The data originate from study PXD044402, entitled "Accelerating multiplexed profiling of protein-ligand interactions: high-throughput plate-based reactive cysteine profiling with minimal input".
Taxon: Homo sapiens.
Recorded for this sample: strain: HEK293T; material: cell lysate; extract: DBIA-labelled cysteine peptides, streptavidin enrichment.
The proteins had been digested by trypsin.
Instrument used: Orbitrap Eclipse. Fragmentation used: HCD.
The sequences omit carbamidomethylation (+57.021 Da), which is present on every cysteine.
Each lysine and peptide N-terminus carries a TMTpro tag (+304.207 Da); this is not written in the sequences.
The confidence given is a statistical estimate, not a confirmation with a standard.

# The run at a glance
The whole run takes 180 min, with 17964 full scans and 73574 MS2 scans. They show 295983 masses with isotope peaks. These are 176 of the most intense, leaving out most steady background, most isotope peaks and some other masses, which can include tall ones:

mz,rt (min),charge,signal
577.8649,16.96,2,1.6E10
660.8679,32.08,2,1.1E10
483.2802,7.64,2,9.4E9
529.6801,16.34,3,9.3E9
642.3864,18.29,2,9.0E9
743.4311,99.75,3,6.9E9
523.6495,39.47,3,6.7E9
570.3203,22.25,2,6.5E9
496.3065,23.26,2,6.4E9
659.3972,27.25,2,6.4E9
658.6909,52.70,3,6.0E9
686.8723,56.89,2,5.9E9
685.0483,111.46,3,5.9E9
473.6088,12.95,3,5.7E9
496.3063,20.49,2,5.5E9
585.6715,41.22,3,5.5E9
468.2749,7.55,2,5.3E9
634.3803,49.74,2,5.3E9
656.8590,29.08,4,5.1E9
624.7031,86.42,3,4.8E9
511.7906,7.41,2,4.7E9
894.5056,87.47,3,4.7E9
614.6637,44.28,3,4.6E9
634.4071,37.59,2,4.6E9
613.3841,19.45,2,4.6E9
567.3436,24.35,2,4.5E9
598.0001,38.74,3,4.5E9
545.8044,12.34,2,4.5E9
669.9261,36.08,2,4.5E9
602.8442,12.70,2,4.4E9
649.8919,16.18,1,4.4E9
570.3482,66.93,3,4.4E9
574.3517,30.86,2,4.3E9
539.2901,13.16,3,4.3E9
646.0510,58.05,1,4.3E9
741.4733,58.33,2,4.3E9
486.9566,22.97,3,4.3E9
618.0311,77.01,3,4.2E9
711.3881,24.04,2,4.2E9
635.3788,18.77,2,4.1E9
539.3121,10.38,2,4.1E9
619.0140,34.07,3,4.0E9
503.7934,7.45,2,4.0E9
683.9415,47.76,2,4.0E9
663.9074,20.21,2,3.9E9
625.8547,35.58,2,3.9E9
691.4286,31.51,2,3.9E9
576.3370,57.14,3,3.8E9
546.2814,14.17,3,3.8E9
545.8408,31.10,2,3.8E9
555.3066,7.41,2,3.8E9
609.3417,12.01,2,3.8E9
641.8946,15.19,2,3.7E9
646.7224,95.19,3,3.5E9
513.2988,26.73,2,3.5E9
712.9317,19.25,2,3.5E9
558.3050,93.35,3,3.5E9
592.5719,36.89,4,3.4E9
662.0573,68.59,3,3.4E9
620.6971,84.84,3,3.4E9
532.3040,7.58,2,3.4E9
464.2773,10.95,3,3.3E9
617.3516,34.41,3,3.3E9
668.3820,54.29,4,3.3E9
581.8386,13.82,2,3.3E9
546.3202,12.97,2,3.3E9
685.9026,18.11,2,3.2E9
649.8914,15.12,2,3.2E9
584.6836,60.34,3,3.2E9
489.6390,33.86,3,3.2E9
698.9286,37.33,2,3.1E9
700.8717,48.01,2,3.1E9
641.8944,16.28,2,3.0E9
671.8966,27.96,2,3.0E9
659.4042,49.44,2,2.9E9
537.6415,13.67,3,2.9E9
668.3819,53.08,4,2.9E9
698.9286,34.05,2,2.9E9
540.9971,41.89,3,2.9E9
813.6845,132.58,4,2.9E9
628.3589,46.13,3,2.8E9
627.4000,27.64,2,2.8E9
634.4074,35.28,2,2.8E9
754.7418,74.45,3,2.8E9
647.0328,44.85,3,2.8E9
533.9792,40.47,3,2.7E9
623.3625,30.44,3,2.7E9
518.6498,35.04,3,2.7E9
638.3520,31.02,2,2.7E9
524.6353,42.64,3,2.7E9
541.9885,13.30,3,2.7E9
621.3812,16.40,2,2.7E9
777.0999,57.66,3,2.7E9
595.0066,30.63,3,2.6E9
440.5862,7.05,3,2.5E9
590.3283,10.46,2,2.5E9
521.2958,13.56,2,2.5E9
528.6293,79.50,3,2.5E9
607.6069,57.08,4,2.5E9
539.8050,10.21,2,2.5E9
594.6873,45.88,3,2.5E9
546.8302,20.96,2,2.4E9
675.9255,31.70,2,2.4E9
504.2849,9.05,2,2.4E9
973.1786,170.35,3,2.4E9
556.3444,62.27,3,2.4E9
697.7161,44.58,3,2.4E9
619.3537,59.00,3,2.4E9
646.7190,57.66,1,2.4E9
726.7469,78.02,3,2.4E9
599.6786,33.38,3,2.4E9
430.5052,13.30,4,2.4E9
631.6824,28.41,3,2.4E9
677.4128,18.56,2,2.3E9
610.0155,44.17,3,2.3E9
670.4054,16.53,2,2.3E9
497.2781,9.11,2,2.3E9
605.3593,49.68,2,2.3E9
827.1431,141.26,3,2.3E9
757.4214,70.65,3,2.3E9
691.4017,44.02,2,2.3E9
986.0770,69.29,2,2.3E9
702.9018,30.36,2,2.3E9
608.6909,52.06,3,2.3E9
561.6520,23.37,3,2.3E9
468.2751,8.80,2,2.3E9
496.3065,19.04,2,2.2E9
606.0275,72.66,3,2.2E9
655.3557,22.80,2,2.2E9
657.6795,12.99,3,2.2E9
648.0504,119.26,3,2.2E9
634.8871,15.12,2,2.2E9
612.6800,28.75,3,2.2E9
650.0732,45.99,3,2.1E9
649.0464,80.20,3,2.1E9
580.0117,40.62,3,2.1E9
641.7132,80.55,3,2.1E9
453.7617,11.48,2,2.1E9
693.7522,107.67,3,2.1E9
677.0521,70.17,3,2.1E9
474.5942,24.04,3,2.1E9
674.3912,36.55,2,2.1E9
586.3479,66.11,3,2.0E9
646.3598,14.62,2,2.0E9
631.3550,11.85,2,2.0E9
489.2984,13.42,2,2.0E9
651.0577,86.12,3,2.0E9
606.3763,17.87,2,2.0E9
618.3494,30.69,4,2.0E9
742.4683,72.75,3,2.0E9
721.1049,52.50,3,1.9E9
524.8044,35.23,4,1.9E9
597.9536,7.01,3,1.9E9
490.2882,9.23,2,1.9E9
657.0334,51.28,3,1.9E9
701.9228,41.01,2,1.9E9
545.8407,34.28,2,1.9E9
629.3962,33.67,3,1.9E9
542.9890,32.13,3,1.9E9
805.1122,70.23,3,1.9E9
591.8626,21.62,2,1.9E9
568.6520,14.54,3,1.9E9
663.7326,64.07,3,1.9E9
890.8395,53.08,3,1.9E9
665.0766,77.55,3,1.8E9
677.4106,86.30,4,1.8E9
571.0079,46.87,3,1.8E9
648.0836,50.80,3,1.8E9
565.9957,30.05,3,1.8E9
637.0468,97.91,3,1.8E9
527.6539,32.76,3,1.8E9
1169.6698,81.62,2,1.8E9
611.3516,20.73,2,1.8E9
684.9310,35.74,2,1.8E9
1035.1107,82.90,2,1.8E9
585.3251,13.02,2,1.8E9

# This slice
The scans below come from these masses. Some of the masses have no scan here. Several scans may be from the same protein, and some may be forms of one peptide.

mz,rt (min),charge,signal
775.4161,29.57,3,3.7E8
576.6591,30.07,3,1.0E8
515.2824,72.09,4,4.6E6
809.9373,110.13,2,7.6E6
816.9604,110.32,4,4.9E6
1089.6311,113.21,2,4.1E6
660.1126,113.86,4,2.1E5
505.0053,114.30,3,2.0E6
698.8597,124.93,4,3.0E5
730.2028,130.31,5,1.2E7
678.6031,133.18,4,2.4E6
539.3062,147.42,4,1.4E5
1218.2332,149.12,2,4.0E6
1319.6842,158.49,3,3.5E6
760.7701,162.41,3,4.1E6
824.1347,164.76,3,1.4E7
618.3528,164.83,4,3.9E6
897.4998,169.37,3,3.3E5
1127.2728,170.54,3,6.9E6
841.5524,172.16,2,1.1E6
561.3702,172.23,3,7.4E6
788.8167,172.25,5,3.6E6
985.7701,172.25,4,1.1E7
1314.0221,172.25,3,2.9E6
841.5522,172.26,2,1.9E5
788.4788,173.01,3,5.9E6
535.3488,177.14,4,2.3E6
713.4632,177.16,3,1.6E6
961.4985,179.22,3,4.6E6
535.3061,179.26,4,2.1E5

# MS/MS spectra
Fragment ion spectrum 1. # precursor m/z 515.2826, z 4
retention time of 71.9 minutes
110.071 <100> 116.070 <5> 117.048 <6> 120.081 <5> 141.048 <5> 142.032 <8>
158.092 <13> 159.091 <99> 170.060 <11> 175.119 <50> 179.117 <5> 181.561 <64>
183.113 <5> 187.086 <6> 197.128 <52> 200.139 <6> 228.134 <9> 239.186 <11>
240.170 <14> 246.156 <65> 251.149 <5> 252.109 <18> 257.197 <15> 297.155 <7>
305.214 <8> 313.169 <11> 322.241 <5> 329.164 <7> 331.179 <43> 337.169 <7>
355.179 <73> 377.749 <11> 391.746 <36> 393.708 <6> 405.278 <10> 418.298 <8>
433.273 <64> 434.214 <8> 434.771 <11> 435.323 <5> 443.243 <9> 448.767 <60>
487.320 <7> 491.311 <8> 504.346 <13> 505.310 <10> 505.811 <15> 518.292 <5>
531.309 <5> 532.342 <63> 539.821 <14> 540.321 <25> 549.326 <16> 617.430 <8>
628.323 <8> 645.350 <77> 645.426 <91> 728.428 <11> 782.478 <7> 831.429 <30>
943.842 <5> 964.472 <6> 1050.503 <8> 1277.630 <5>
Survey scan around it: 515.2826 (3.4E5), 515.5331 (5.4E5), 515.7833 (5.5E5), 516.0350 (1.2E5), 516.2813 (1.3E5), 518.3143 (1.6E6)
Candidate: unknown

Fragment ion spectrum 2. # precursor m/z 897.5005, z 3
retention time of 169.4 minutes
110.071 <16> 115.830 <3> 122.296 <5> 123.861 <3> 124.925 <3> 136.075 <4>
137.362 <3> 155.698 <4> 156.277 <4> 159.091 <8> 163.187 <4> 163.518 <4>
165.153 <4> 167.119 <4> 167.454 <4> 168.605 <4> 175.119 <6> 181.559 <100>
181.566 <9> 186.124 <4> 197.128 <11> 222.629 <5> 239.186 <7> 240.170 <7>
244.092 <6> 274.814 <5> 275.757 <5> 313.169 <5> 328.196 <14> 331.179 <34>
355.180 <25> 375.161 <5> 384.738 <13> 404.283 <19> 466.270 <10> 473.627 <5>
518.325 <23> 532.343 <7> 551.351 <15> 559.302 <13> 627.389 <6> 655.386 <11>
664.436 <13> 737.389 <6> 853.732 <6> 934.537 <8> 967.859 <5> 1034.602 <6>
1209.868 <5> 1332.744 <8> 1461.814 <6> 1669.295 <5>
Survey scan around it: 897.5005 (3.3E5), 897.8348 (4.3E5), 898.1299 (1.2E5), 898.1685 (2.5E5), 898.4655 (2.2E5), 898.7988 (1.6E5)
Candidate: VNHLYADLQDALVILQLYER (very strong)
From: Plastin-3 (PLS3, P13797)
Labelled peaks:
m/z 518.325: b2
m/z 404.283: b1
m/z 110.071: immonium H
m/z 328.196: b3²⁺
m/z 384.738: b4²⁺
m/z 559.302: b7²⁺
m/z 655.386: b3
m/z 466.270: b5²⁺
m/z 1332.744: y11
m/z 934.537: y7
m/z 175.119: y1
m/z 737.389: b10²⁺
m/z 627.389: a3
m/z 136.075: immonium Y

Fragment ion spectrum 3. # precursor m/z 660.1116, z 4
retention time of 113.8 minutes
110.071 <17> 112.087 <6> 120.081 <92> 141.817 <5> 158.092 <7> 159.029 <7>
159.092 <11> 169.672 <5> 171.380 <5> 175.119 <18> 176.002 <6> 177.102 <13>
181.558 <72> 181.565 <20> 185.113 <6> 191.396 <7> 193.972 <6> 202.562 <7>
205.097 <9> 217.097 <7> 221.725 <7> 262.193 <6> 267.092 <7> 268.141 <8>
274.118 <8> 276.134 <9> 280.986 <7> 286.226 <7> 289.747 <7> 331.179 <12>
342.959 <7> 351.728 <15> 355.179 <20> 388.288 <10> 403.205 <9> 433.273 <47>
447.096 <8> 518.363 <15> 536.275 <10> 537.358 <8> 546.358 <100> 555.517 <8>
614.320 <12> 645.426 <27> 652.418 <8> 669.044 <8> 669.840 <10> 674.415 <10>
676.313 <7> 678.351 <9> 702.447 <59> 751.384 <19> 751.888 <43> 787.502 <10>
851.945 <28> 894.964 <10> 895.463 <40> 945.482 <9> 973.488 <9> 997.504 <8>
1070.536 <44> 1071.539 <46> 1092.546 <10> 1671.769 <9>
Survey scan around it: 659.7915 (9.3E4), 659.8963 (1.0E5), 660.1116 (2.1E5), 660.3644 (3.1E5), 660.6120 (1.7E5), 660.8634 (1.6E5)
Candidate: GALVGFSSLFQRPPISSWGGNR (very strong)
From: Zinc finger protein 589 (ZNF589, Q86UQ0)
Labelled peaks:
m/z 546.358: b3
m/z 120.081: immonium F
m/z 702.447: b5
m/z 433.273: b2
m/z 1071.539: y10+i
m/z 1070.536: y10
m/z 645.426: b4
m/z 751.384: y13²⁺
m/z 175.119: y1
m/z 518.363: a3
m/z 177.102: int GF-CO
m/z 159.092: immonium W
m/z 894.964: y16²⁺
m/z 205.097: int GF
m/z 403.205: y4
m/z 973.488: y9
m/z 276.134: int FQ
m/z 274.118: int SW
m/z 676.313: y6
m/z 158.092: y1-NH3
m/z 112.087: immonium R-NH3

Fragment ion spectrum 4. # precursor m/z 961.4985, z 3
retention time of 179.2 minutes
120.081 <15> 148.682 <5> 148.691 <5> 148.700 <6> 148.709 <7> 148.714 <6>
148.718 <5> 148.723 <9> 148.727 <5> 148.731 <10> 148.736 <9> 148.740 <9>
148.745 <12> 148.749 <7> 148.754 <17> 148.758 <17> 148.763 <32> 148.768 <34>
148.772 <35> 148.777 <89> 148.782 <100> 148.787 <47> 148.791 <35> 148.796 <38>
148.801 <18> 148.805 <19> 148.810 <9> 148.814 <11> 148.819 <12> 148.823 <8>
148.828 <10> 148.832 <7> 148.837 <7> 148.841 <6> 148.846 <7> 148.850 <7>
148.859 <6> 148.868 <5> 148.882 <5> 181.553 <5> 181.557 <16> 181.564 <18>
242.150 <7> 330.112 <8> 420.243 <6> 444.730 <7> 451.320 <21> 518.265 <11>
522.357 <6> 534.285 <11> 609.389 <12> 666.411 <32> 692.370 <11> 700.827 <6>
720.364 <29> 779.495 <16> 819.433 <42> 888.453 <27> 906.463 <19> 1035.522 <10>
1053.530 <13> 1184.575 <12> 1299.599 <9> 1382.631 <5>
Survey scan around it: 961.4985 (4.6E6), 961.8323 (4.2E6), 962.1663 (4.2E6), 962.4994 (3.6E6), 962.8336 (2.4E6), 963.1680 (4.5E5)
Candidate: DNWVSFMDTMLQMSILGSAK (very strong)
From: Fatty acid synthase (FASN, P49327)
Labelled peaks:
m/z 819.433: b4
m/z 666.411: y4
m/z 720.364: b3
m/z 888.453: b5-H2O
m/z 451.320: y1
m/z 906.463: b5
m/z 779.495: y5
m/z 120.081: immonium F
m/z 1053.530: b6
m/z 609.389: y3
m/z 1184.575: b7
m/z 534.285: b2
m/z 692.370: a3
m/z 1035.522: b6-H2O
m/z 1299.599: b8
m/z 522.357: y2
m/z 420.243: b1
m/z 1382.631: b9-H2O

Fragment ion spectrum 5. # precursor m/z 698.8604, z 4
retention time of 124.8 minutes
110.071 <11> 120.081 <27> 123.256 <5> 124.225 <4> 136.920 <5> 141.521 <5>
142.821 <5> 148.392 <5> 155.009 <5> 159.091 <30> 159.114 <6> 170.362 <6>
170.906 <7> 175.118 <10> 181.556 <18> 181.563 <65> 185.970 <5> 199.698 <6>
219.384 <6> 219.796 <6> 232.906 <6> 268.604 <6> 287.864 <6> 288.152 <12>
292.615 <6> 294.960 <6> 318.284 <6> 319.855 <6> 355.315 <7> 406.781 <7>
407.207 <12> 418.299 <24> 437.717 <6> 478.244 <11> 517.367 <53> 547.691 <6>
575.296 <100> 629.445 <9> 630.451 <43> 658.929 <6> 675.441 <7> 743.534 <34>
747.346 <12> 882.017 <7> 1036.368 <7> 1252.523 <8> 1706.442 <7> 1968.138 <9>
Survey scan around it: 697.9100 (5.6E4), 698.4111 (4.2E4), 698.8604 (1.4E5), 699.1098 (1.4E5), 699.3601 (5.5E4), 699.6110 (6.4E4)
Candidate: IVLLWVNNHFNDFEGDPAMTR (very strong)
From: Rap guanine nucleotide exchange factor 6 (RAPGEF6, Q8TEU7)
Labelled peaks:
m/z 575.296: y5
m/z 517.367: b2
m/z 630.451: b3
m/z 743.534: b4
m/z 159.091: immonium W
m/z 120.081: immonium F
m/z 418.299: b1
m/z 288.152: y5²⁺
m/z 747.346: y7
m/z 407.207: y3
m/z 478.244: y4
m/z 110.071: immonium H
m/z 175.118: y1
m/z 1252.523: y11

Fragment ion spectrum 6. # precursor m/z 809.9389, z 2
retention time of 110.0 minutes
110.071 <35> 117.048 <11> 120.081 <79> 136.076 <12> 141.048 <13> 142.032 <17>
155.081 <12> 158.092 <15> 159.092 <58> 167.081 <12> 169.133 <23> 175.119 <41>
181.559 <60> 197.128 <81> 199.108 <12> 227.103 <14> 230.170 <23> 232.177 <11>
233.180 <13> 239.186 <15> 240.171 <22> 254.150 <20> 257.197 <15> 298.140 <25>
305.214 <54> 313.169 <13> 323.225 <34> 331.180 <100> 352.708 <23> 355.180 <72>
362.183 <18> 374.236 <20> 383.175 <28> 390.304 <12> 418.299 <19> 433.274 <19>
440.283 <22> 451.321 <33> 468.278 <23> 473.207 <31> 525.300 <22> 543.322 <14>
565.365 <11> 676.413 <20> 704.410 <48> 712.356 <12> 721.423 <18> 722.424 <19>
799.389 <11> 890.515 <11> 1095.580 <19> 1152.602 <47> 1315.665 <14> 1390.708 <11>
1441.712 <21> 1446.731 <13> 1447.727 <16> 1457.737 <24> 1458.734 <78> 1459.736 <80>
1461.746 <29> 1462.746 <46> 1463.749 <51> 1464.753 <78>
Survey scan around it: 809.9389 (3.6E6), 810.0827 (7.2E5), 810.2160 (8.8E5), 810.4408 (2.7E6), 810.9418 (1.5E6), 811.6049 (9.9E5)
Candidate: YGPVVSFWFGR (very strong)
From: Cytochrome P450 20A1 (CYP20A1, Q6UW02)
Labelled peaks:
m/z 120.081: immonium F
m/z 159.092: immonium W
m/z 305.214: whole tag
m/z 175.119: y1
m/z 468.278: b1
m/z 440.283: a1
m/z 525.300: b2
m/z 362.183: y3-NH3
m/z 721.423: b4
m/z 158.092: y1-NH3
m/z 136.076: immonium Y
m/z 712.356: y5
m/z 799.389: y6

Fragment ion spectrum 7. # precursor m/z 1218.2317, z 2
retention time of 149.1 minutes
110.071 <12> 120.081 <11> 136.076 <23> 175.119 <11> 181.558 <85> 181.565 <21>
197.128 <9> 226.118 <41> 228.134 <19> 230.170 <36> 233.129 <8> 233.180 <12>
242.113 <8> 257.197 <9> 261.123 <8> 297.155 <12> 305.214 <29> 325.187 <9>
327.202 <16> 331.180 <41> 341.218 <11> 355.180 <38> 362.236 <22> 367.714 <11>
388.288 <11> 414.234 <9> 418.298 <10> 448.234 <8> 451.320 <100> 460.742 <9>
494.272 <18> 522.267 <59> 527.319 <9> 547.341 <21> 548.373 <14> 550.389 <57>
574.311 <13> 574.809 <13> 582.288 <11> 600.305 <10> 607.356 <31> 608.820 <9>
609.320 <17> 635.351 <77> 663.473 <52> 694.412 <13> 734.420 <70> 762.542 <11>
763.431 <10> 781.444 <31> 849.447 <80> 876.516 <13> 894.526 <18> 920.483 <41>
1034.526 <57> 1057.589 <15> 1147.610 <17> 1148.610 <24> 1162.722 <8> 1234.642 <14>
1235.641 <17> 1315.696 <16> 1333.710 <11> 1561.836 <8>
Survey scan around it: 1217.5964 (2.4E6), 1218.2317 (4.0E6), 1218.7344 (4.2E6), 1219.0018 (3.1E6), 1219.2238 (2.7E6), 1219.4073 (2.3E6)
Candidate: GCIVDANLSVLNLVIVK (very strong)
From: Small ribosomal subunit protein eS6 (RPS6, P62753)
Labelled peaks:
m/z 451.320: y1
m/z 849.447: b5
m/z 635.351: b3
m/z 734.420: b4
m/z 522.267: b2
m/z 550.389: y2
m/z 1034.526: b7
m/z 663.473: y3
m/z 920.483: b6
m/z 607.356: a3
m/z 305.214: whole tag
m/z 1148.610: b8+i
m/z 362.236: b1
m/z 228.134: int NL
m/z 494.272: a2
m/z 1147.610: b8
m/z 1235.641: b9+i
m/z 1315.696: b10-H2O
m/z 327.202: int VLN
m/z 1234.642: b9
m/z 1333.710: b10
m/z 341.218: int LNL
m/z 762.542: y4
m/z 414.234: int NLSV

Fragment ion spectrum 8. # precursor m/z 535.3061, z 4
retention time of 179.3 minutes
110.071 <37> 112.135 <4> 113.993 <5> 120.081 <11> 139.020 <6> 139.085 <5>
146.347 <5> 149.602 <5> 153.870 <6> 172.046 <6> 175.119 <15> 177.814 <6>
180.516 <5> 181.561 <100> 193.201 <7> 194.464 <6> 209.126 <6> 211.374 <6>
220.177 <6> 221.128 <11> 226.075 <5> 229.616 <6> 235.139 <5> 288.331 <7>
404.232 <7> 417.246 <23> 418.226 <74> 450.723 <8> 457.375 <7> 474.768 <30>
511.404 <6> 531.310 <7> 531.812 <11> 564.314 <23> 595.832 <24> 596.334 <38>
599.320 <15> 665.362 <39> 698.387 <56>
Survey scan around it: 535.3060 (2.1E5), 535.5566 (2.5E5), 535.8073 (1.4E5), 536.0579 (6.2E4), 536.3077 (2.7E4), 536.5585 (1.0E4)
Candidate: YMVHLLELAVTFIER (very strong)
From: HAUS augmin-like complex subunit 2 (HAUS2, Q9NVX0)
Labelled peaks:
m/z 418.226: b4²⁺
m/z 698.387: b3
m/z 665.362: y5
m/z 110.071: immonium H
m/z 474.768: b5²⁺
m/z 595.832: b7²⁺
m/z 417.246: y3
m/z 564.314: y4
m/z 175.119: y1
m/z 599.320: b2
m/z 120.081: immonium F
m/z 531.310: b6²⁺
m/z 209.126: y3²⁺

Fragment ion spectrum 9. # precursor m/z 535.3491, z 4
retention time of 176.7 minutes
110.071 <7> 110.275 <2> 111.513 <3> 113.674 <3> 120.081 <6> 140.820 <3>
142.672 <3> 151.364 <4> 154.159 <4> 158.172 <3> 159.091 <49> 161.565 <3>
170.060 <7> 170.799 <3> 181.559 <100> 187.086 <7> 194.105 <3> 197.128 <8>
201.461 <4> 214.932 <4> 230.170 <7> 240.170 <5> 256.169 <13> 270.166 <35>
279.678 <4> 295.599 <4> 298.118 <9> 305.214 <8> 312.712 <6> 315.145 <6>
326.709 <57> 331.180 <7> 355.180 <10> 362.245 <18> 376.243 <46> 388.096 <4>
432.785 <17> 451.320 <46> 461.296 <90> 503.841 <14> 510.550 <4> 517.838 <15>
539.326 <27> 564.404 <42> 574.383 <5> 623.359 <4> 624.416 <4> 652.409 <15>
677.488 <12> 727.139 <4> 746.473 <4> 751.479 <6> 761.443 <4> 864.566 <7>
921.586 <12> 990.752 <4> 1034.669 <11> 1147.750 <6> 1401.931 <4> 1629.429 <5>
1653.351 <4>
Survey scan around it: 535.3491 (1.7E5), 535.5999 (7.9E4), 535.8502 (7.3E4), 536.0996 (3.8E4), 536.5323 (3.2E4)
Candidate: PHLVLGLLWQIIK (very strong)
From: Plastin-3 (PLS3, P13797) (or a close relative)
Labelled peaks:
m/z 461.296: b6²⁺
m/z 326.709: b3²⁺
m/z 159.091: immonium W
m/z 376.243: b4²⁺
m/z 451.320: y1
m/z 564.404: y2
m/z 270.166: b2²⁺
m/z 539.326: b2
m/z 432.785: b5²⁺
m/z 652.409: b3
m/z 517.838: b7²⁺
m/z 921.586: b6
m/z 677.488: y3
m/z 1034.669: b7
m/z 305.214: whole tag
m/z 864.566: b5
m/z 110.071: immonium H
m/z 751.479: b4
m/z 315.145: int WQ
m/z 1147.750: b8
m/z 574.383: b8²⁺
m/z 624.416: a3

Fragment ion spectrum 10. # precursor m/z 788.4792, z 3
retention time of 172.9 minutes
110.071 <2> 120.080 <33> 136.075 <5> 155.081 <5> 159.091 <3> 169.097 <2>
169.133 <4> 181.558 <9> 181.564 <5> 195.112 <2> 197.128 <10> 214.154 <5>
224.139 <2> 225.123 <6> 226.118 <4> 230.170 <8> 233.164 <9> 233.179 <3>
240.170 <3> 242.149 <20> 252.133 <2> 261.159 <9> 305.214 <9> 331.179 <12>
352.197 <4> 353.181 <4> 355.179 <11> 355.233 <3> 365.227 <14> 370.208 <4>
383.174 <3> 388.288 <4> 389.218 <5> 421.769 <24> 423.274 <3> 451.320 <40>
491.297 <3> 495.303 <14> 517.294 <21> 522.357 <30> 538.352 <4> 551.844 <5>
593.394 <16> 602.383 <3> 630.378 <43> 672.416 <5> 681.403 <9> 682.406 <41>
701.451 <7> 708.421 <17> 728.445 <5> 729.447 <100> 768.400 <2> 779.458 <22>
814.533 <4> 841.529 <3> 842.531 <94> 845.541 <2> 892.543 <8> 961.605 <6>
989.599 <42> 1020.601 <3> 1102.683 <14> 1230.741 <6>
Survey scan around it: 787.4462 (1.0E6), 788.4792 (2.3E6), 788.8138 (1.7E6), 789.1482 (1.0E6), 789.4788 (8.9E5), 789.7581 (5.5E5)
Candidate: PDLVLFLQLQLADAAK (very strong)
From: Thymidylate kinase (DTYMK, P23919)
Labelled peaks:
m/z 729.447: b4
m/z 842.531: b5
m/z 630.378: b3
m/z 989.599: b6
m/z 451.320: y1
m/z 120.080: immonium F
m/z 522.357: y2
m/z 779.458: y5
m/z 517.294: b2
m/z 242.149: int LQ
m/z 708.421: y4
m/z 593.394: y3
m/z 1102.683: b7
m/z 233.164: int LF-CO
m/z 261.159: int LF
m/z 305.214: whole tag
m/z 892.543: y6
m/z 701.451: a4
m/z 961.605: a6
m/z 1230.741: b8
m/z 214.154: int LQ-CO
m/z 389.218: int FLQ
m/z 814.533: a5
m/z 370.208: int QLQ
m/z 602.383: a3
m/z 355.233: int LQL
m/z 1020.601: y7

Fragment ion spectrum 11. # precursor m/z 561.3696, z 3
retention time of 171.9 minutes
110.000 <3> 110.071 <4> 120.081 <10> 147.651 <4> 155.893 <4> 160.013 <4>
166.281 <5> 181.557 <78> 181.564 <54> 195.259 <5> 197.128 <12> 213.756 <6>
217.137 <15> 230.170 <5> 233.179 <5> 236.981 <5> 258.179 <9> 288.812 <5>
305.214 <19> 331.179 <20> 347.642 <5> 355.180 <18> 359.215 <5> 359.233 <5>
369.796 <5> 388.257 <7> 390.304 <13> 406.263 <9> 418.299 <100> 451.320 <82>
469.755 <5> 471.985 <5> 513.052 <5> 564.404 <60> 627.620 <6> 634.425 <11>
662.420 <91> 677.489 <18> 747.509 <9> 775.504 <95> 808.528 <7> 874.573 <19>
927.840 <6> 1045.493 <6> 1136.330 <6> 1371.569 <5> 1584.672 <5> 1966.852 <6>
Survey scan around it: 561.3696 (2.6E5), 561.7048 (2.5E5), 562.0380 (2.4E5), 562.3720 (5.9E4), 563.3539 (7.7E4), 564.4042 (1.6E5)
Candidate: LPFLVMIIK (very strong)
From: Cilia- and flagella-associated protein 20 (CFAP20, Q9Y6A4)
Labelled peaks:
m/z 418.299: b1
m/z 775.504: b4
m/z 662.420: b3
m/z 451.320: y1
m/z 564.404: y2
m/z 305.214: whole tag
m/z 874.573: b5
m/z 677.489: y3
m/z 390.304: a1
m/z 634.425: a3
m/z 120.081: immonium F
m/z 747.509: a4
m/z 808.528: y4

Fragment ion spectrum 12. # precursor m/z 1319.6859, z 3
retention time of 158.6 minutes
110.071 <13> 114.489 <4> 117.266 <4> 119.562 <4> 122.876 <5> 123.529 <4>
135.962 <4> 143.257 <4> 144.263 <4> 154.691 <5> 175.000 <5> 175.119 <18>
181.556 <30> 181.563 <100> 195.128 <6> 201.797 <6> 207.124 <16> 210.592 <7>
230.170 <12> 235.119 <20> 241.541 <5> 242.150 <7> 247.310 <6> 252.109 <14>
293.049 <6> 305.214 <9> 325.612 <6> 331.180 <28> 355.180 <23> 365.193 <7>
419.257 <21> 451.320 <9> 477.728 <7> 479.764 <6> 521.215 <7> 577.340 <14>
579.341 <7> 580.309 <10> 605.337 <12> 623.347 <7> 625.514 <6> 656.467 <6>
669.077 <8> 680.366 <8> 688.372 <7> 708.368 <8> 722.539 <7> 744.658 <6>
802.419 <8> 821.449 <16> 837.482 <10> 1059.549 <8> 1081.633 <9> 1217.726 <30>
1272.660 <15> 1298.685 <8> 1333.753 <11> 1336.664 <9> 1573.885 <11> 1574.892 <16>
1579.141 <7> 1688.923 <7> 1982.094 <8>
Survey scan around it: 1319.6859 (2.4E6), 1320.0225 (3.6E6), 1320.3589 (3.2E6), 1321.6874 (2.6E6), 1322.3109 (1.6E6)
Candidate: NWM[Oxidation]NSLGVNPHVNHLYADLQDALVILQLYER at M+1 (weak); alternatively NWM[Oxidation]NSLGVNPHVN[Deamidated]HLYADLQDALVILQLYER (very weak)
From: Plastin-3 (PLS3, P13797)
Labelled peaks (top candidate):
m/z 1217.726: y10
m/z 419.257: b1
m/z 175.119: y1
m/z 821.449: y6
m/z 1574.892: y13+i
m/z 1272.660: b9-CH4SO
m/z 577.340: a2
m/z 110.071: immonium H
m/z 605.337: b2
m/z 1573.885: y13
m/z 580.309: y4
m/z 1336.664: b9
m/z 305.214: whole tag
m/z 1059.549: b7-CH4SO
m/z 802.419: b4-CH4SO
m/z 708.368: y5
m/z 688.372: b3-CH4SO
m/z 1688.923: y14
m/z 365.193: int NHL

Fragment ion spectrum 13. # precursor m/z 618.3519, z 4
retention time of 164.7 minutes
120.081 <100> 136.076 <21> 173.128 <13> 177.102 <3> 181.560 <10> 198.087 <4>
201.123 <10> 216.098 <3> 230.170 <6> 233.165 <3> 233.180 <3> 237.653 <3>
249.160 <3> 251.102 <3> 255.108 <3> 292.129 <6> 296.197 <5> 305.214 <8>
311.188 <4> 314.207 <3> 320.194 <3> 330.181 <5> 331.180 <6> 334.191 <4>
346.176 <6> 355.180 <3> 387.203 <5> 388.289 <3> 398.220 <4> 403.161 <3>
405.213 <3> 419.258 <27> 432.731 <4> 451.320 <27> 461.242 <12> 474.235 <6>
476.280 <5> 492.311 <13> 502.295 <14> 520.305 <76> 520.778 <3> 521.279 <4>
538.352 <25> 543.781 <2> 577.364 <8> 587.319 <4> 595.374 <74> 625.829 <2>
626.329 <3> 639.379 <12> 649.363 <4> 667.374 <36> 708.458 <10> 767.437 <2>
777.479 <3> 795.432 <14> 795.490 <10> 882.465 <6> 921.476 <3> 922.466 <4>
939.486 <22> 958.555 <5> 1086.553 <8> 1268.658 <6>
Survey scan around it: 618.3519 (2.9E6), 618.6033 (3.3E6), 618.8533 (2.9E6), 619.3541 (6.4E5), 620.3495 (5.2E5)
Candidate: NTFQSGFLSILYSIGSK (very strong)
From: Cilia- and flagella-associated protein 20 (CFAP20, Q9Y6A4)
Labelled peaks:
m/z 120.081: immonium F
m/z 520.305: b2
m/z 595.374: y3
m/z 667.374: b3
m/z 419.258: b1
m/z 451.320: y1
m/z 538.352: y2
m/z 939.486: b6
m/z 136.076: immonium Y
m/z 502.295: b2-H2O
m/z 795.432: b4
m/z 173.128: int LS-CO
m/z 492.311: a2
m/z 639.379: a3
m/z 708.458: y4
m/z 795.490: y5
m/z 201.123: int LS
m/z 1086.553: b7
m/z 305.214: whole tag
m/z 577.364: y3-H2O
m/z 1268.658: b9-H2O
m/z 292.129: int SGF
m/z 882.465: b5
m/z 296.197: int LSI-H2O
m/z 958.555: y6
m/z 198.087: int QS-H2O
m/z 649.363: b3-H2O
m/z 922.466: b6-NH3
m/z 314.207: int LSI
m/z 405.213: int SGFL
m/z 921.476: b6-H2O
m/z 216.098: int QS
m/z 251.102: int YS
m/z 777.479: y5-H2O
m/z 767.437: a4

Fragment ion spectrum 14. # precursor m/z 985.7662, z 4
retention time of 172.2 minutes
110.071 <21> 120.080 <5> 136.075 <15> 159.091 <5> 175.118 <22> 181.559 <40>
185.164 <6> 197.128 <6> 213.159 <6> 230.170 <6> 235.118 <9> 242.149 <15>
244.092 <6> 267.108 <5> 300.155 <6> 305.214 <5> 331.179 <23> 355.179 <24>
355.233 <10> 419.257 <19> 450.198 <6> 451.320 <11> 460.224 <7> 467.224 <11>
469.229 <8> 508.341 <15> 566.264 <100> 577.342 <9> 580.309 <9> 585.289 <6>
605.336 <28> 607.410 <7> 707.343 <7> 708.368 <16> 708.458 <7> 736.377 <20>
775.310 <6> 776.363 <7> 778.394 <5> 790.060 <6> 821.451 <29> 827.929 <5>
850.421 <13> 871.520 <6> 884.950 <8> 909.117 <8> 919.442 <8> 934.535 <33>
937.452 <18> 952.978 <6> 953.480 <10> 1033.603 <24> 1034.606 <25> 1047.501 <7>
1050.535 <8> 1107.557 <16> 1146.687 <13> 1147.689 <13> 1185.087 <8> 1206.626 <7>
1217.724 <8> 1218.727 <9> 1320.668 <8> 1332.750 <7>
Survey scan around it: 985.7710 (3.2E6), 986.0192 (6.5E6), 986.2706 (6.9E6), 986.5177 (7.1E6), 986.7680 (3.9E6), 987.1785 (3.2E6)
Relative to scan 2, this peptide measures about 1249.56 Da heavier. The peaks in common include scan 2's y1, y7 and y11. Shifted by that mass, divided by the ion's charge: that scan's b3²⁺ to 952.978 (b14²⁺ here).
Candidate: NWMNSLGVNPHVNHLYADLQDALVILQLYER (very strong)
From: Plastin-3 (PLS3, P13797)
Labelled peaks:
m/z 934.535: y7
m/z 821.451: y6
m/z 605.336: b2
m/z 1034.606: y8+i
m/z 1033.603: y8
m/z 175.118: y1
m/z 110.071: immonium H
m/z 736.377: b3
m/z 419.257: b1
m/z 937.452: b5
m/z 1107.557: b7
m/z 708.368: y5
m/z 136.075: immonium Y
m/z 242.149: int LQ
m/z 850.421: b4
m/z 1147.689: y9+i
m/z 1146.687: y9
m/z 467.224: y3
m/z 953.480: b14²⁺+i
m/z 355.233: int ILQ
m/z 580.309: y4
m/z 577.342: a2
m/z 235.118: int PH
m/z 1218.727: y10+i
m/z 919.442: b5-H2O
m/z 1217.724: y10
m/z 1320.668: b9
m/z 1050.535: b6
m/z 1206.626: b8
m/z 1332.750: y11
m/z 185.164: int LV-CO
m/z 450.198: y3-NH3
m/z 213.159: int LV
m/z 952.978: b14²⁺
m/z 300.155: int ADL
m/z 244.092: int QD
m/z 585.289: int PHVNH
m/z 305.214: whole tag
m/z 159.091: immonium W

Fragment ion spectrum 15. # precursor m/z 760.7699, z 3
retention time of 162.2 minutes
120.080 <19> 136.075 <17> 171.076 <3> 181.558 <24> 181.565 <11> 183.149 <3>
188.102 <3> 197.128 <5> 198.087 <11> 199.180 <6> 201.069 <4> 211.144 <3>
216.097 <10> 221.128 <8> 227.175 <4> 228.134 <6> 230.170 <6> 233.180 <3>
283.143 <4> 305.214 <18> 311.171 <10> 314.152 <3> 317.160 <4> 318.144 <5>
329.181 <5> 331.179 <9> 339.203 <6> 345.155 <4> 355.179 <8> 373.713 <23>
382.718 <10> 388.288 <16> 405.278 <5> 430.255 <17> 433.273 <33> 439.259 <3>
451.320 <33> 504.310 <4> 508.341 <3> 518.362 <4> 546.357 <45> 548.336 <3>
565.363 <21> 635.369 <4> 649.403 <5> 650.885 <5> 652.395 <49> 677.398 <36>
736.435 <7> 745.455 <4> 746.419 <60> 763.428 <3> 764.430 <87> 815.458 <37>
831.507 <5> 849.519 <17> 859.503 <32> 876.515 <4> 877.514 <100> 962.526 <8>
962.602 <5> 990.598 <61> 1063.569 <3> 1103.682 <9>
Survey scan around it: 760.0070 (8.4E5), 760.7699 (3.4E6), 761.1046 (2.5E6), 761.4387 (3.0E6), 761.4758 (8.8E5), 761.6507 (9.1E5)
Candidate: QLMSLIINTFYSNK (very strong)
From: Heat shock protein HSP 90-alpha (HSP90AA1, P07900) (or a close relative)
Labelled peaks:
m/z 877.514: b5
m/z 764.430: b4
m/z 990.598: b6
m/z 746.419: b4-H2O
m/z 652.395: y3
m/z 546.357: b2
m/z 815.458: y4
m/z 677.398: b3
m/z 451.320: y1
m/z 433.273: b1
m/z 859.503: b5-H2O
m/z 565.363: y2
m/z 120.080: immonium F
m/z 305.214: whole tag
m/z 136.075: immonium Y
m/z 849.519: a5
m/z 198.087: int NT-H2O
m/z 216.097: int NT
m/z 311.171: int INT-H2O
m/z 1103.682: b7
m/z 962.526: y5
m/z 736.435: a4
m/z 228.134: int IN
m/z 199.180: int LI-CO
m/z 405.278: a1
m/z 962.602: a6
m/z 329.181: int INT
m/z 649.403: a3
m/z 635.369: y3-NH3
m/z 227.175: int LI
m/z 518.362: a2
m/z 548.336: y2-NH3
m/z 188.102: int NT-CO
m/z 1063.569: y6

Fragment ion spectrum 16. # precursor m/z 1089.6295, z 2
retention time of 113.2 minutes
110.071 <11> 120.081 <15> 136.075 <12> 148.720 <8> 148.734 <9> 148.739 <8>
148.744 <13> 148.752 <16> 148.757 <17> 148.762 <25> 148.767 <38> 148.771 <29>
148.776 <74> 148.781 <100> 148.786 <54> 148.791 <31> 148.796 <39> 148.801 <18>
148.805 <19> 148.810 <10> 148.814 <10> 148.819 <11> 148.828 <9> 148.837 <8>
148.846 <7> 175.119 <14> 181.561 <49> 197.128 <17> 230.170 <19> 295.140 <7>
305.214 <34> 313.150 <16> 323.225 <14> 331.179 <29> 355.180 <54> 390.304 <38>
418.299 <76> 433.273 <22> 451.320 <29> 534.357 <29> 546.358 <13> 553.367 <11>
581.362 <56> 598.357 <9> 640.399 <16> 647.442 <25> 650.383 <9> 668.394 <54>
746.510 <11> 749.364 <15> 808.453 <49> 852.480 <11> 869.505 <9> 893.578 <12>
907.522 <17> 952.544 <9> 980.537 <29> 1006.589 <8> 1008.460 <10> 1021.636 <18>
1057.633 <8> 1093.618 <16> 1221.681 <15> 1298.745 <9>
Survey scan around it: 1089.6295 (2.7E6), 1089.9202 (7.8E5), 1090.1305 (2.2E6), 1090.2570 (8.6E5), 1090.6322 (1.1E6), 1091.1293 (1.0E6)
Candidate: LYSPSQIGAFVLM[Oxidation]K (very strong)
From: Stress-70 protein, mitochondrial (HSPA9, P38646)
Labelled peaks:
m/z 418.299: b1
m/z 581.362: b2
m/z 668.394: b3
m/z 390.304: a1
m/z 305.214: whole tag
m/z 980.537: b6
m/z 451.320: y1
m/z 534.357: y2-CH4SO
m/z 647.442: y3-CH4SO
m/z 1021.636: y7-CH4SO
m/z 640.399: a3
m/z 313.150: int PSQ
m/z 1093.618: b7
m/z 1221.681: b9
m/z 120.081: immonium F
m/z 136.075: immonium Y
m/z 893.578: y5-CH4SO
m/z 746.510: y4-CH4SO
m/z 553.367: a2
m/z 852.480: b5
m/z 650.383: b3-H2O
m/z 952.544: a6
m/z 598.357: y2
m/z 1057.633: p-CH4SO²⁺
m/z 295.140: int PSQ-H2O

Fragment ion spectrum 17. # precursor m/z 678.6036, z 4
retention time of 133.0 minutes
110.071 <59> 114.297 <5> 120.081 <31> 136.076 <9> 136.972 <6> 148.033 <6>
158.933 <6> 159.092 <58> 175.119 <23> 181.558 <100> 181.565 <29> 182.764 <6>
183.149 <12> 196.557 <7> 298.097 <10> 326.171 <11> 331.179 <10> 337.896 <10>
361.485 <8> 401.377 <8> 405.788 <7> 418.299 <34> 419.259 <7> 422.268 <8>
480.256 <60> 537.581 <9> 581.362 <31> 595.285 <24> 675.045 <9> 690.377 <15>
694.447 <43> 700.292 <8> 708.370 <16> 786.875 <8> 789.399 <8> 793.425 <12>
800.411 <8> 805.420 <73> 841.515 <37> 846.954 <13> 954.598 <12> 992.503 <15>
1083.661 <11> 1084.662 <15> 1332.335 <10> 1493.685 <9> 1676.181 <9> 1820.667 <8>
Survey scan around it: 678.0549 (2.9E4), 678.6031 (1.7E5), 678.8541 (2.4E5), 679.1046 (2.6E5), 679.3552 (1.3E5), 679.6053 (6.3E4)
Candidate: LYLFLQHCFGHWPLDASFR (very strong)
From: Sphingomyelin phosphodiesterase 4 (SMPD4, Q9NXE4)
Labelled peaks:
m/z 805.420: y7
m/z 480.256: y4
m/z 110.071: immonium H
m/z 159.092: immonium W
m/z 694.447: b3
m/z 841.515: b4
m/z 418.299: b1
m/z 581.362: b2
m/z 120.081: immonium F
m/z 595.285: y5
m/z 175.119: y1
m/z 708.370: y6
m/z 690.377: b8²⁺
m/z 954.598: b5
m/z 326.171: int PLD
m/z 298.097: int HC
m/z 136.076: immonium Y

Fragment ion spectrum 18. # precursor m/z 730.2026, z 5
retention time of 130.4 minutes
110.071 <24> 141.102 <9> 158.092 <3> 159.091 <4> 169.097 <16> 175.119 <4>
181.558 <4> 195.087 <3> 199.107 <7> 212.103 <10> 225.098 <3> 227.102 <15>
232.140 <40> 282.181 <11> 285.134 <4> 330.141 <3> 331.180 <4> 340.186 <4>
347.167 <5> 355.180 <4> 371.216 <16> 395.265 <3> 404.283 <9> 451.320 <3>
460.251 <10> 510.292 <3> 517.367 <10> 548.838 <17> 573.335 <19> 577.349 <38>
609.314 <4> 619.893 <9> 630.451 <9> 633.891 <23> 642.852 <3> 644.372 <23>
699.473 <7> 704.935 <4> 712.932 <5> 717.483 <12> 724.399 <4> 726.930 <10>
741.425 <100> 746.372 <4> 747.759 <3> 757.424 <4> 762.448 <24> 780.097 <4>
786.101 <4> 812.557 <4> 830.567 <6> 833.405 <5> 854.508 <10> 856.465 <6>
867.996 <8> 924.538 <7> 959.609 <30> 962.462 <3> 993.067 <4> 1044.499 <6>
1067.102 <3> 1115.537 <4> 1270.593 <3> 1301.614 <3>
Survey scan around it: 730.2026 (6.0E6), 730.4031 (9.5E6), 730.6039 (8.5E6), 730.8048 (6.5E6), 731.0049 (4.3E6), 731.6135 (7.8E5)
Candidate: VLLSLEHGLWAPNLHFHSPNPEIPALLDGR (very strong)
From: Fatty acid synthase (FASN, P49327)
Labelled peaks:
m/z 741.425: y7
m/z 232.140: y2
m/z 577.349: b8²⁺
m/z 959.609: b6
m/z 762.448: b11²⁺
m/z 110.071: immonium H
m/z 644.372: y6
m/z 633.891: b9²⁺
m/z 573.335: y5
m/z 548.838: b7²⁺
m/z 169.097: int AP
m/z 371.216: y7²⁺
m/z 227.102: int PE
m/z 717.483: b4
m/z 282.181: int IPA
m/z 854.508: y8
m/z 517.367: b2
m/z 726.930: b10²⁺
m/z 212.103: int PN
m/z 460.251: y4
m/z 404.283: b1
m/z 630.451: b3
m/z 141.102: int AP-CO
m/z 867.996: b13²⁺
m/z 924.538: b14²⁺
m/z 699.473: b4-H2O
m/z 199.107: int PE-CO
m/z 856.465: b20³⁺
m/z 830.567: b5
m/z 347.167: y3
m/z 812.557: b5-H2O
m/z 993.067: b15²⁺
m/z 746.372: int PNLHFH
m/z 285.134: int HF
m/z 175.119: y1
m/z 786.101: b18³⁺
m/z 159.091: immonium W
m/z 340.186: int PEI
m/z 724.399: y7-NH3
m/z 609.314: int PNLHF
m/z 195.087: int HG
m/z 510.292: int PALLD
m/z 158.092: y1-NH3
m/z 225.098: int HS
m/z 330.141: y3-NH3
m/z 395.265: int IPAL

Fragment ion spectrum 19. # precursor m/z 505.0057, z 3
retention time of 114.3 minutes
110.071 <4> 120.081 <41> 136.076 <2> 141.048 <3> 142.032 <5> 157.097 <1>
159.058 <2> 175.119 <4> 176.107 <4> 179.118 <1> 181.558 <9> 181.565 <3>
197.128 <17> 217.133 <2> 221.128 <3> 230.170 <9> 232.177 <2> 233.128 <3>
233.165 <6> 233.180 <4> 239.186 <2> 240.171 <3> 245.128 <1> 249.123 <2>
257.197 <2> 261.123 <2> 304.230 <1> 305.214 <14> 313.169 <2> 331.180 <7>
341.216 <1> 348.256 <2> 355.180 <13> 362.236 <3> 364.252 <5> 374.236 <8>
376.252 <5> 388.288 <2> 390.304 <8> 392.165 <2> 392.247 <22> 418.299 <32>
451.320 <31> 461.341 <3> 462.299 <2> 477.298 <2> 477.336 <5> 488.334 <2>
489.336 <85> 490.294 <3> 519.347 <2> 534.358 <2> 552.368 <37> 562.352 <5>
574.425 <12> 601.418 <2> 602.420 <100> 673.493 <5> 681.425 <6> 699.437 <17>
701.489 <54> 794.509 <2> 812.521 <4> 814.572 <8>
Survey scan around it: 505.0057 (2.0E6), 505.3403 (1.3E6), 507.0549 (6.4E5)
Candidate: LAIVLFTK (very strong)
From: Retinol dehydrogenase 13 (RDH13, Q8NBN7)
Labelled peaks:
m/z 602.420: b3
m/z 489.336: b2
m/z 701.489: b4
m/z 120.081: immonium F
m/z 552.368: y2
m/z 418.299: b1
m/z 451.320: y1
m/z 699.437: y3
m/z 305.214: whole tag
m/z 574.425: a3
m/z 390.304: a1
m/z 814.572: b5
m/z 681.425: y3-H2O
m/z 673.493: a4
m/z 812.521: y4
m/z 461.341: a2
m/z 221.128: int FT-CO
m/z 534.358: y2-H2O
m/z 794.509: y4-H2O
m/z 249.123: int FT
m/z 341.216: y3-H2O²⁺

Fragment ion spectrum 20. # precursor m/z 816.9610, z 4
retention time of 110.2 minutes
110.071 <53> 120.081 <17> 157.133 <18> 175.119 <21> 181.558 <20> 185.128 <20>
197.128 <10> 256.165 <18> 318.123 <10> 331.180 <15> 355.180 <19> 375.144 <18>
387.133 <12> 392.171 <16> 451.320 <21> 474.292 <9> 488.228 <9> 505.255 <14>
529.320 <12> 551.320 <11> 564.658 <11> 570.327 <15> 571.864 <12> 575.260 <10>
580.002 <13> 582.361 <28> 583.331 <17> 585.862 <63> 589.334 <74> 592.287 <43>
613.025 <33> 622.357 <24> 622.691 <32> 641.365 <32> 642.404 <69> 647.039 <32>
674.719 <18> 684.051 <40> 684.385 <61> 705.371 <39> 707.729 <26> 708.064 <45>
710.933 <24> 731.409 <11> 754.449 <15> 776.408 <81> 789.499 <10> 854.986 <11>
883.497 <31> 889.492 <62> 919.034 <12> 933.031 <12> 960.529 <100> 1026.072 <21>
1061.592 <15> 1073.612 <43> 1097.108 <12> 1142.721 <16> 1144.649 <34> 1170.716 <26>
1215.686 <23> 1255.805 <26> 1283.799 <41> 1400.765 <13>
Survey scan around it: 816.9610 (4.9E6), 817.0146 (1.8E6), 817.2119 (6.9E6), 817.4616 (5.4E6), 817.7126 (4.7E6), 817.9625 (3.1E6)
Candidate: VRPGETLLIHSGSGGVGQAAIAIALSLGCR (very strong)
From: Fatty acid synthase (FASN, P49327)
Labelled peaks:
m/z 960.529: y9
m/z 776.408: y7
m/z 589.334: b15³⁺
m/z 642.404: b9²⁺
m/z 585.862: b8²⁺
m/z 889.492: y8
m/z 684.385: b18³⁺+i
m/z 110.071: immonium H
m/z 708.064: b19³⁺+i
m/z 1073.612: y10
m/z 592.287: y5
m/z 1283.799: b9
m/z 684.051: b18³⁺
m/z 705.371: y6
m/z 1144.649: y11
m/z 641.365: b17³⁺
m/z 622.691: b16³⁺+i
m/z 883.497: b15²⁺
m/z 1170.716: b8
m/z 707.729: b19³⁺
m/z 1255.805: a9
m/z 622.357: b16³⁺
m/z 710.933: b10²⁺
m/z 1215.686: y12
m/z 175.119: y1
m/z 185.128: int AI
m/z 256.165: int AAI
m/z 375.144: y3-NH3
m/z 157.133: int AI-CO
m/z 1142.721: a8
m/z 392.171: y3
m/z 570.327: b14³⁺
m/z 754.449: b11²⁺
m/z 505.255: y4
m/z 1400.765: y14
m/z 933.031: b16²⁺
m/z 529.320: b7²⁺
m/z 551.320: b13³⁺
m/z 731.409: b20³⁺
m/z 854.986: b14²⁺
m/z 575.260: y5-NH3
m/z 318.123: y2-NH3
m/z 474.292: b10³⁺
m/z 488.228: y4-NH3

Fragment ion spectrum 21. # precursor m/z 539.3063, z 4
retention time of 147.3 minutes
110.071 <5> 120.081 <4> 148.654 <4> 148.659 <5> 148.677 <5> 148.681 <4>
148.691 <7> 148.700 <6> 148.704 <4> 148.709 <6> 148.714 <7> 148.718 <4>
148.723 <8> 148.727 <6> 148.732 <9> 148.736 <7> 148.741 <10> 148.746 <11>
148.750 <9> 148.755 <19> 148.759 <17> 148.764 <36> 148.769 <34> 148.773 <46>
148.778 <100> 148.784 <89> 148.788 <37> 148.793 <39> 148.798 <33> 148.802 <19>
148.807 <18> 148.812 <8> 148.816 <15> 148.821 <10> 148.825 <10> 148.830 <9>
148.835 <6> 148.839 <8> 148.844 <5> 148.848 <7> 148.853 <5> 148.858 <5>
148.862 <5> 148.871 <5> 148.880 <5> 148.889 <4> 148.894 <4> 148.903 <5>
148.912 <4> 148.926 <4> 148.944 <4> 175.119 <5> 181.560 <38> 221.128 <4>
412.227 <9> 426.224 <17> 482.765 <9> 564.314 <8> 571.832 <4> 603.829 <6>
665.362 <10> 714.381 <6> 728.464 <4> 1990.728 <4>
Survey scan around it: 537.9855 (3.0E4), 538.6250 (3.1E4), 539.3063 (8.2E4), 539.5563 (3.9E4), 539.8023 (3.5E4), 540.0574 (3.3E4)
Relative to scan 8, this peptide measures about 16.00 Da heavier. Shared peaks include that scan's y1, y4 and y5. Moved by the same mass, divided by the ion's charge: that scan's b3 to 714.381, b4²⁺ to 426.224, b5²⁺ to 482.765, b7²⁺ to 603.829.
Candidate: YM[Oxidation]VHLLELAVTFIER (strong)
From: HAUS augmin-like complex subunit 2 (HAUS2, Q9NVX0)
Labelled peaks:
m/z 426.224: b4²⁺
m/z 665.362: y5
m/z 482.765: b5²⁺
m/z 564.314: y4
m/z 603.829: b7²⁺
m/z 714.381: b3
m/z 175.119: y1
m/z 110.071: immonium H
m/z 120.081: immonium F

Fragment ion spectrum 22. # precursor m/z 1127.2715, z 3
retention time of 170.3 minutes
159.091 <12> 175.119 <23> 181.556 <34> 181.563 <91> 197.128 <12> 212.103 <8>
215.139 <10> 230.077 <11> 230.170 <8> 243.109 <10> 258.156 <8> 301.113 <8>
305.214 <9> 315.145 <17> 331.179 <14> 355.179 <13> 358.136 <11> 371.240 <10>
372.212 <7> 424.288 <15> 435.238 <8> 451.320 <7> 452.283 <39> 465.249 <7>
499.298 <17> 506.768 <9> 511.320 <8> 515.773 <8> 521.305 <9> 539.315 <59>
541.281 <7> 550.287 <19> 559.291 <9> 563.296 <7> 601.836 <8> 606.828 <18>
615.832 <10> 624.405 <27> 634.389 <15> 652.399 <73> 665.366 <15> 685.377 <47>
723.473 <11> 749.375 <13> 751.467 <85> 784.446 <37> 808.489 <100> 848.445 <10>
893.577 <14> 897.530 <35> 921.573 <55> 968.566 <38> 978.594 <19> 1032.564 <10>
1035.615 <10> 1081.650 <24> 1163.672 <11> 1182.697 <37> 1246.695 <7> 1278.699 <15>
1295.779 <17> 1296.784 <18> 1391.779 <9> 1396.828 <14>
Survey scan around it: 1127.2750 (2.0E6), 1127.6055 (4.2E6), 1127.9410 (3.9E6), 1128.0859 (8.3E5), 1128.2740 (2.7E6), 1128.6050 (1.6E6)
Candidate: FSLVGIGGQDLNDGNQTLTLALVWQLM[Oxidation]R (very strong)
From: Plastin-3 (PLS3, P13797)
Labelled peaks:
m/z 808.489: b5
m/z 751.467: b4
m/z 652.399: b3
m/z 539.315: b2
m/z 921.573: b6
m/z 685.377: y5-CH4SO
m/z 452.283: b1
m/z 968.566: y8-CH4SO
m/z 784.446: y6-CH4SO
m/z 1182.697: y10-CH4SO
m/z 897.530: y7-CH4SO
m/z 624.405: a3
m/z 1081.650: y9-CH4SO
m/z 175.119: y1
m/z 978.594: b7
m/z 1296.784: y11-CH4SO+i
m/z 499.298: y4-CH4SO
m/z 1295.779: y11-CH4SO
m/z 315.145: int WQ
m/z 634.389: b3-H2O
m/z 424.288: a1
m/z 1278.699: b10
m/z 1396.828: y12-CH4SO
m/z 893.577: a6
m/z 749.375: y5
m/z 197.128: int TL-H2O
m/z 159.091: immonium W
m/z 358.136: int GGQD
m/z 723.473: a4
m/z 1163.672: b9
m/z 230.077: int ND
m/z 243.109: int NQ
m/z 848.445: y6
m/z 1032.564: y8
m/z 371.240: y3-CH4SO
m/z 215.139: int TL
m/z 1035.615: b8
m/z 521.305: b2-H2O
m/z 305.214: whole tag
m/z 1391.779: b11
m/z 511.320: a2
m/z 258.156: y2-CH4SO
m/z 301.113: int GQD
m/z 435.238: y3
m/z 1246.695: y10
m/z 563.296: y4

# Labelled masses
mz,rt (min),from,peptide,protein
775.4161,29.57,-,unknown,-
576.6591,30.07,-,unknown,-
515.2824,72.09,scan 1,unknown,-
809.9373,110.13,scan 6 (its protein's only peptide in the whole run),YGPVVSFWFGR,CYP20A1 (rests on one peptide)
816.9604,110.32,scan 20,VRPGETLLIHSGSGGVGQAAIAIALSLGCR,FASN
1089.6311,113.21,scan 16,LYSPSQIGAFVLM[Oxidation]K,HSPA9
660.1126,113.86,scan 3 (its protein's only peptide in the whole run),GALVGFSSLFQRPPISSWGGNR,ZNF589 (rests on one peptide)
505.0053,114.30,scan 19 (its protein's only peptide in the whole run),LAIVLFTK,RDH13 (rests on one peptide)
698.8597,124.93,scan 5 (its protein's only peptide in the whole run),IVLLWVNNHFNDFEGDPAMTR,RAPGEF6 (rests on one peptide)
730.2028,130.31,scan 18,VLLSLEHGLWAPNLHFHSPNPEIPALLDGR,FASN
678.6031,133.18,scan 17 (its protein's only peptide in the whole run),LYLFLQHCFGHWPLDASFR,SMPD4 (rests on one peptide)
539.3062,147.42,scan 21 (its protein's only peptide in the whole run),YM[Oxidation]VHLLELAVTFIER,HAUS2 (rests on one peptide)
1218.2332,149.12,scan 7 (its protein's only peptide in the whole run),GCIVDANLSVLNLVIVK,RPS6 (rests on one peptide)
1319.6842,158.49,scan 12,NWM[Oxidation]NSLGVNPHVNHLYADLQDALVILQLYER at M+1 (uncertain),PLS3
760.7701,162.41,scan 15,QLMSLIINTFYSNK,HSP90AA1 (or a close relative)
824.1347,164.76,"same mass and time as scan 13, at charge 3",NTFQSGFLSILYSIGSK,CFAP20
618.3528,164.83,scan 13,NTFQSGFLSILYSIGSK,CFAP20
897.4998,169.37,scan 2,VNHLYADLQDALVILQLYER,PLS3
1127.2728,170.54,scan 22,FSLVGIGGQDLNDGNQTLTLALVWQLM[Oxidation]R,PLS3
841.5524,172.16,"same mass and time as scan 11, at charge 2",LPFLVMIIK,CFAP20
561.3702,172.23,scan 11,LPFLVMIIK,CFAP20
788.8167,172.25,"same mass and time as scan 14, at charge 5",NWMNSLGVNPHVNHLYADLQDALVILQLYER,PLS3
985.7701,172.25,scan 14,NWMNSLGVNPHVNHLYADLQDALVILQLYER,PLS3
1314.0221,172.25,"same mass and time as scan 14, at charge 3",NWMNSLGVNPHVNHLYADLQDALVILQLYER,PLS3
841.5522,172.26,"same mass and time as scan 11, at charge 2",LPFLVMIIK,CFAP20
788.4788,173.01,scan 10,PDLVLFLQLQLADAAK,DTYMK
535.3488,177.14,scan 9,PHLVLGLLWQIIK,PLS3 (or a close relative)
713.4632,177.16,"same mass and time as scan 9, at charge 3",PHLVLGLLWQIIK,PLS3 (or a close relative)
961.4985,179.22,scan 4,DNWVSFMDTMLQMSILGSAK,FASN
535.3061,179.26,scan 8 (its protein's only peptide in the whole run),YMVHLLELAVTFIER,HAUS2 (rests on one peptide)

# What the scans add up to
- Scans 2, 9, 12, 14 and 22: 4 peptides of Plastin-3 (PLS3, P13797). These scans cover residues 224-236, 405-435 and 476-503 of its 630 residues. 1 of the peptides could also come from a close relative.
- Scans 4, 18 and 20: 3 peptides of Fatty acid synthase (FASN, P49327). These scans cover residues 344-373, 1024-1043 and 1665-1694 of its 2511 residues.
- Scans 11 and 13: 2 peptides of Cilia- and flagella-associated protein 20 (CFAP20, Q9Y6A4). These scans cover residues 4-20 and 73-81 of its 193 residues.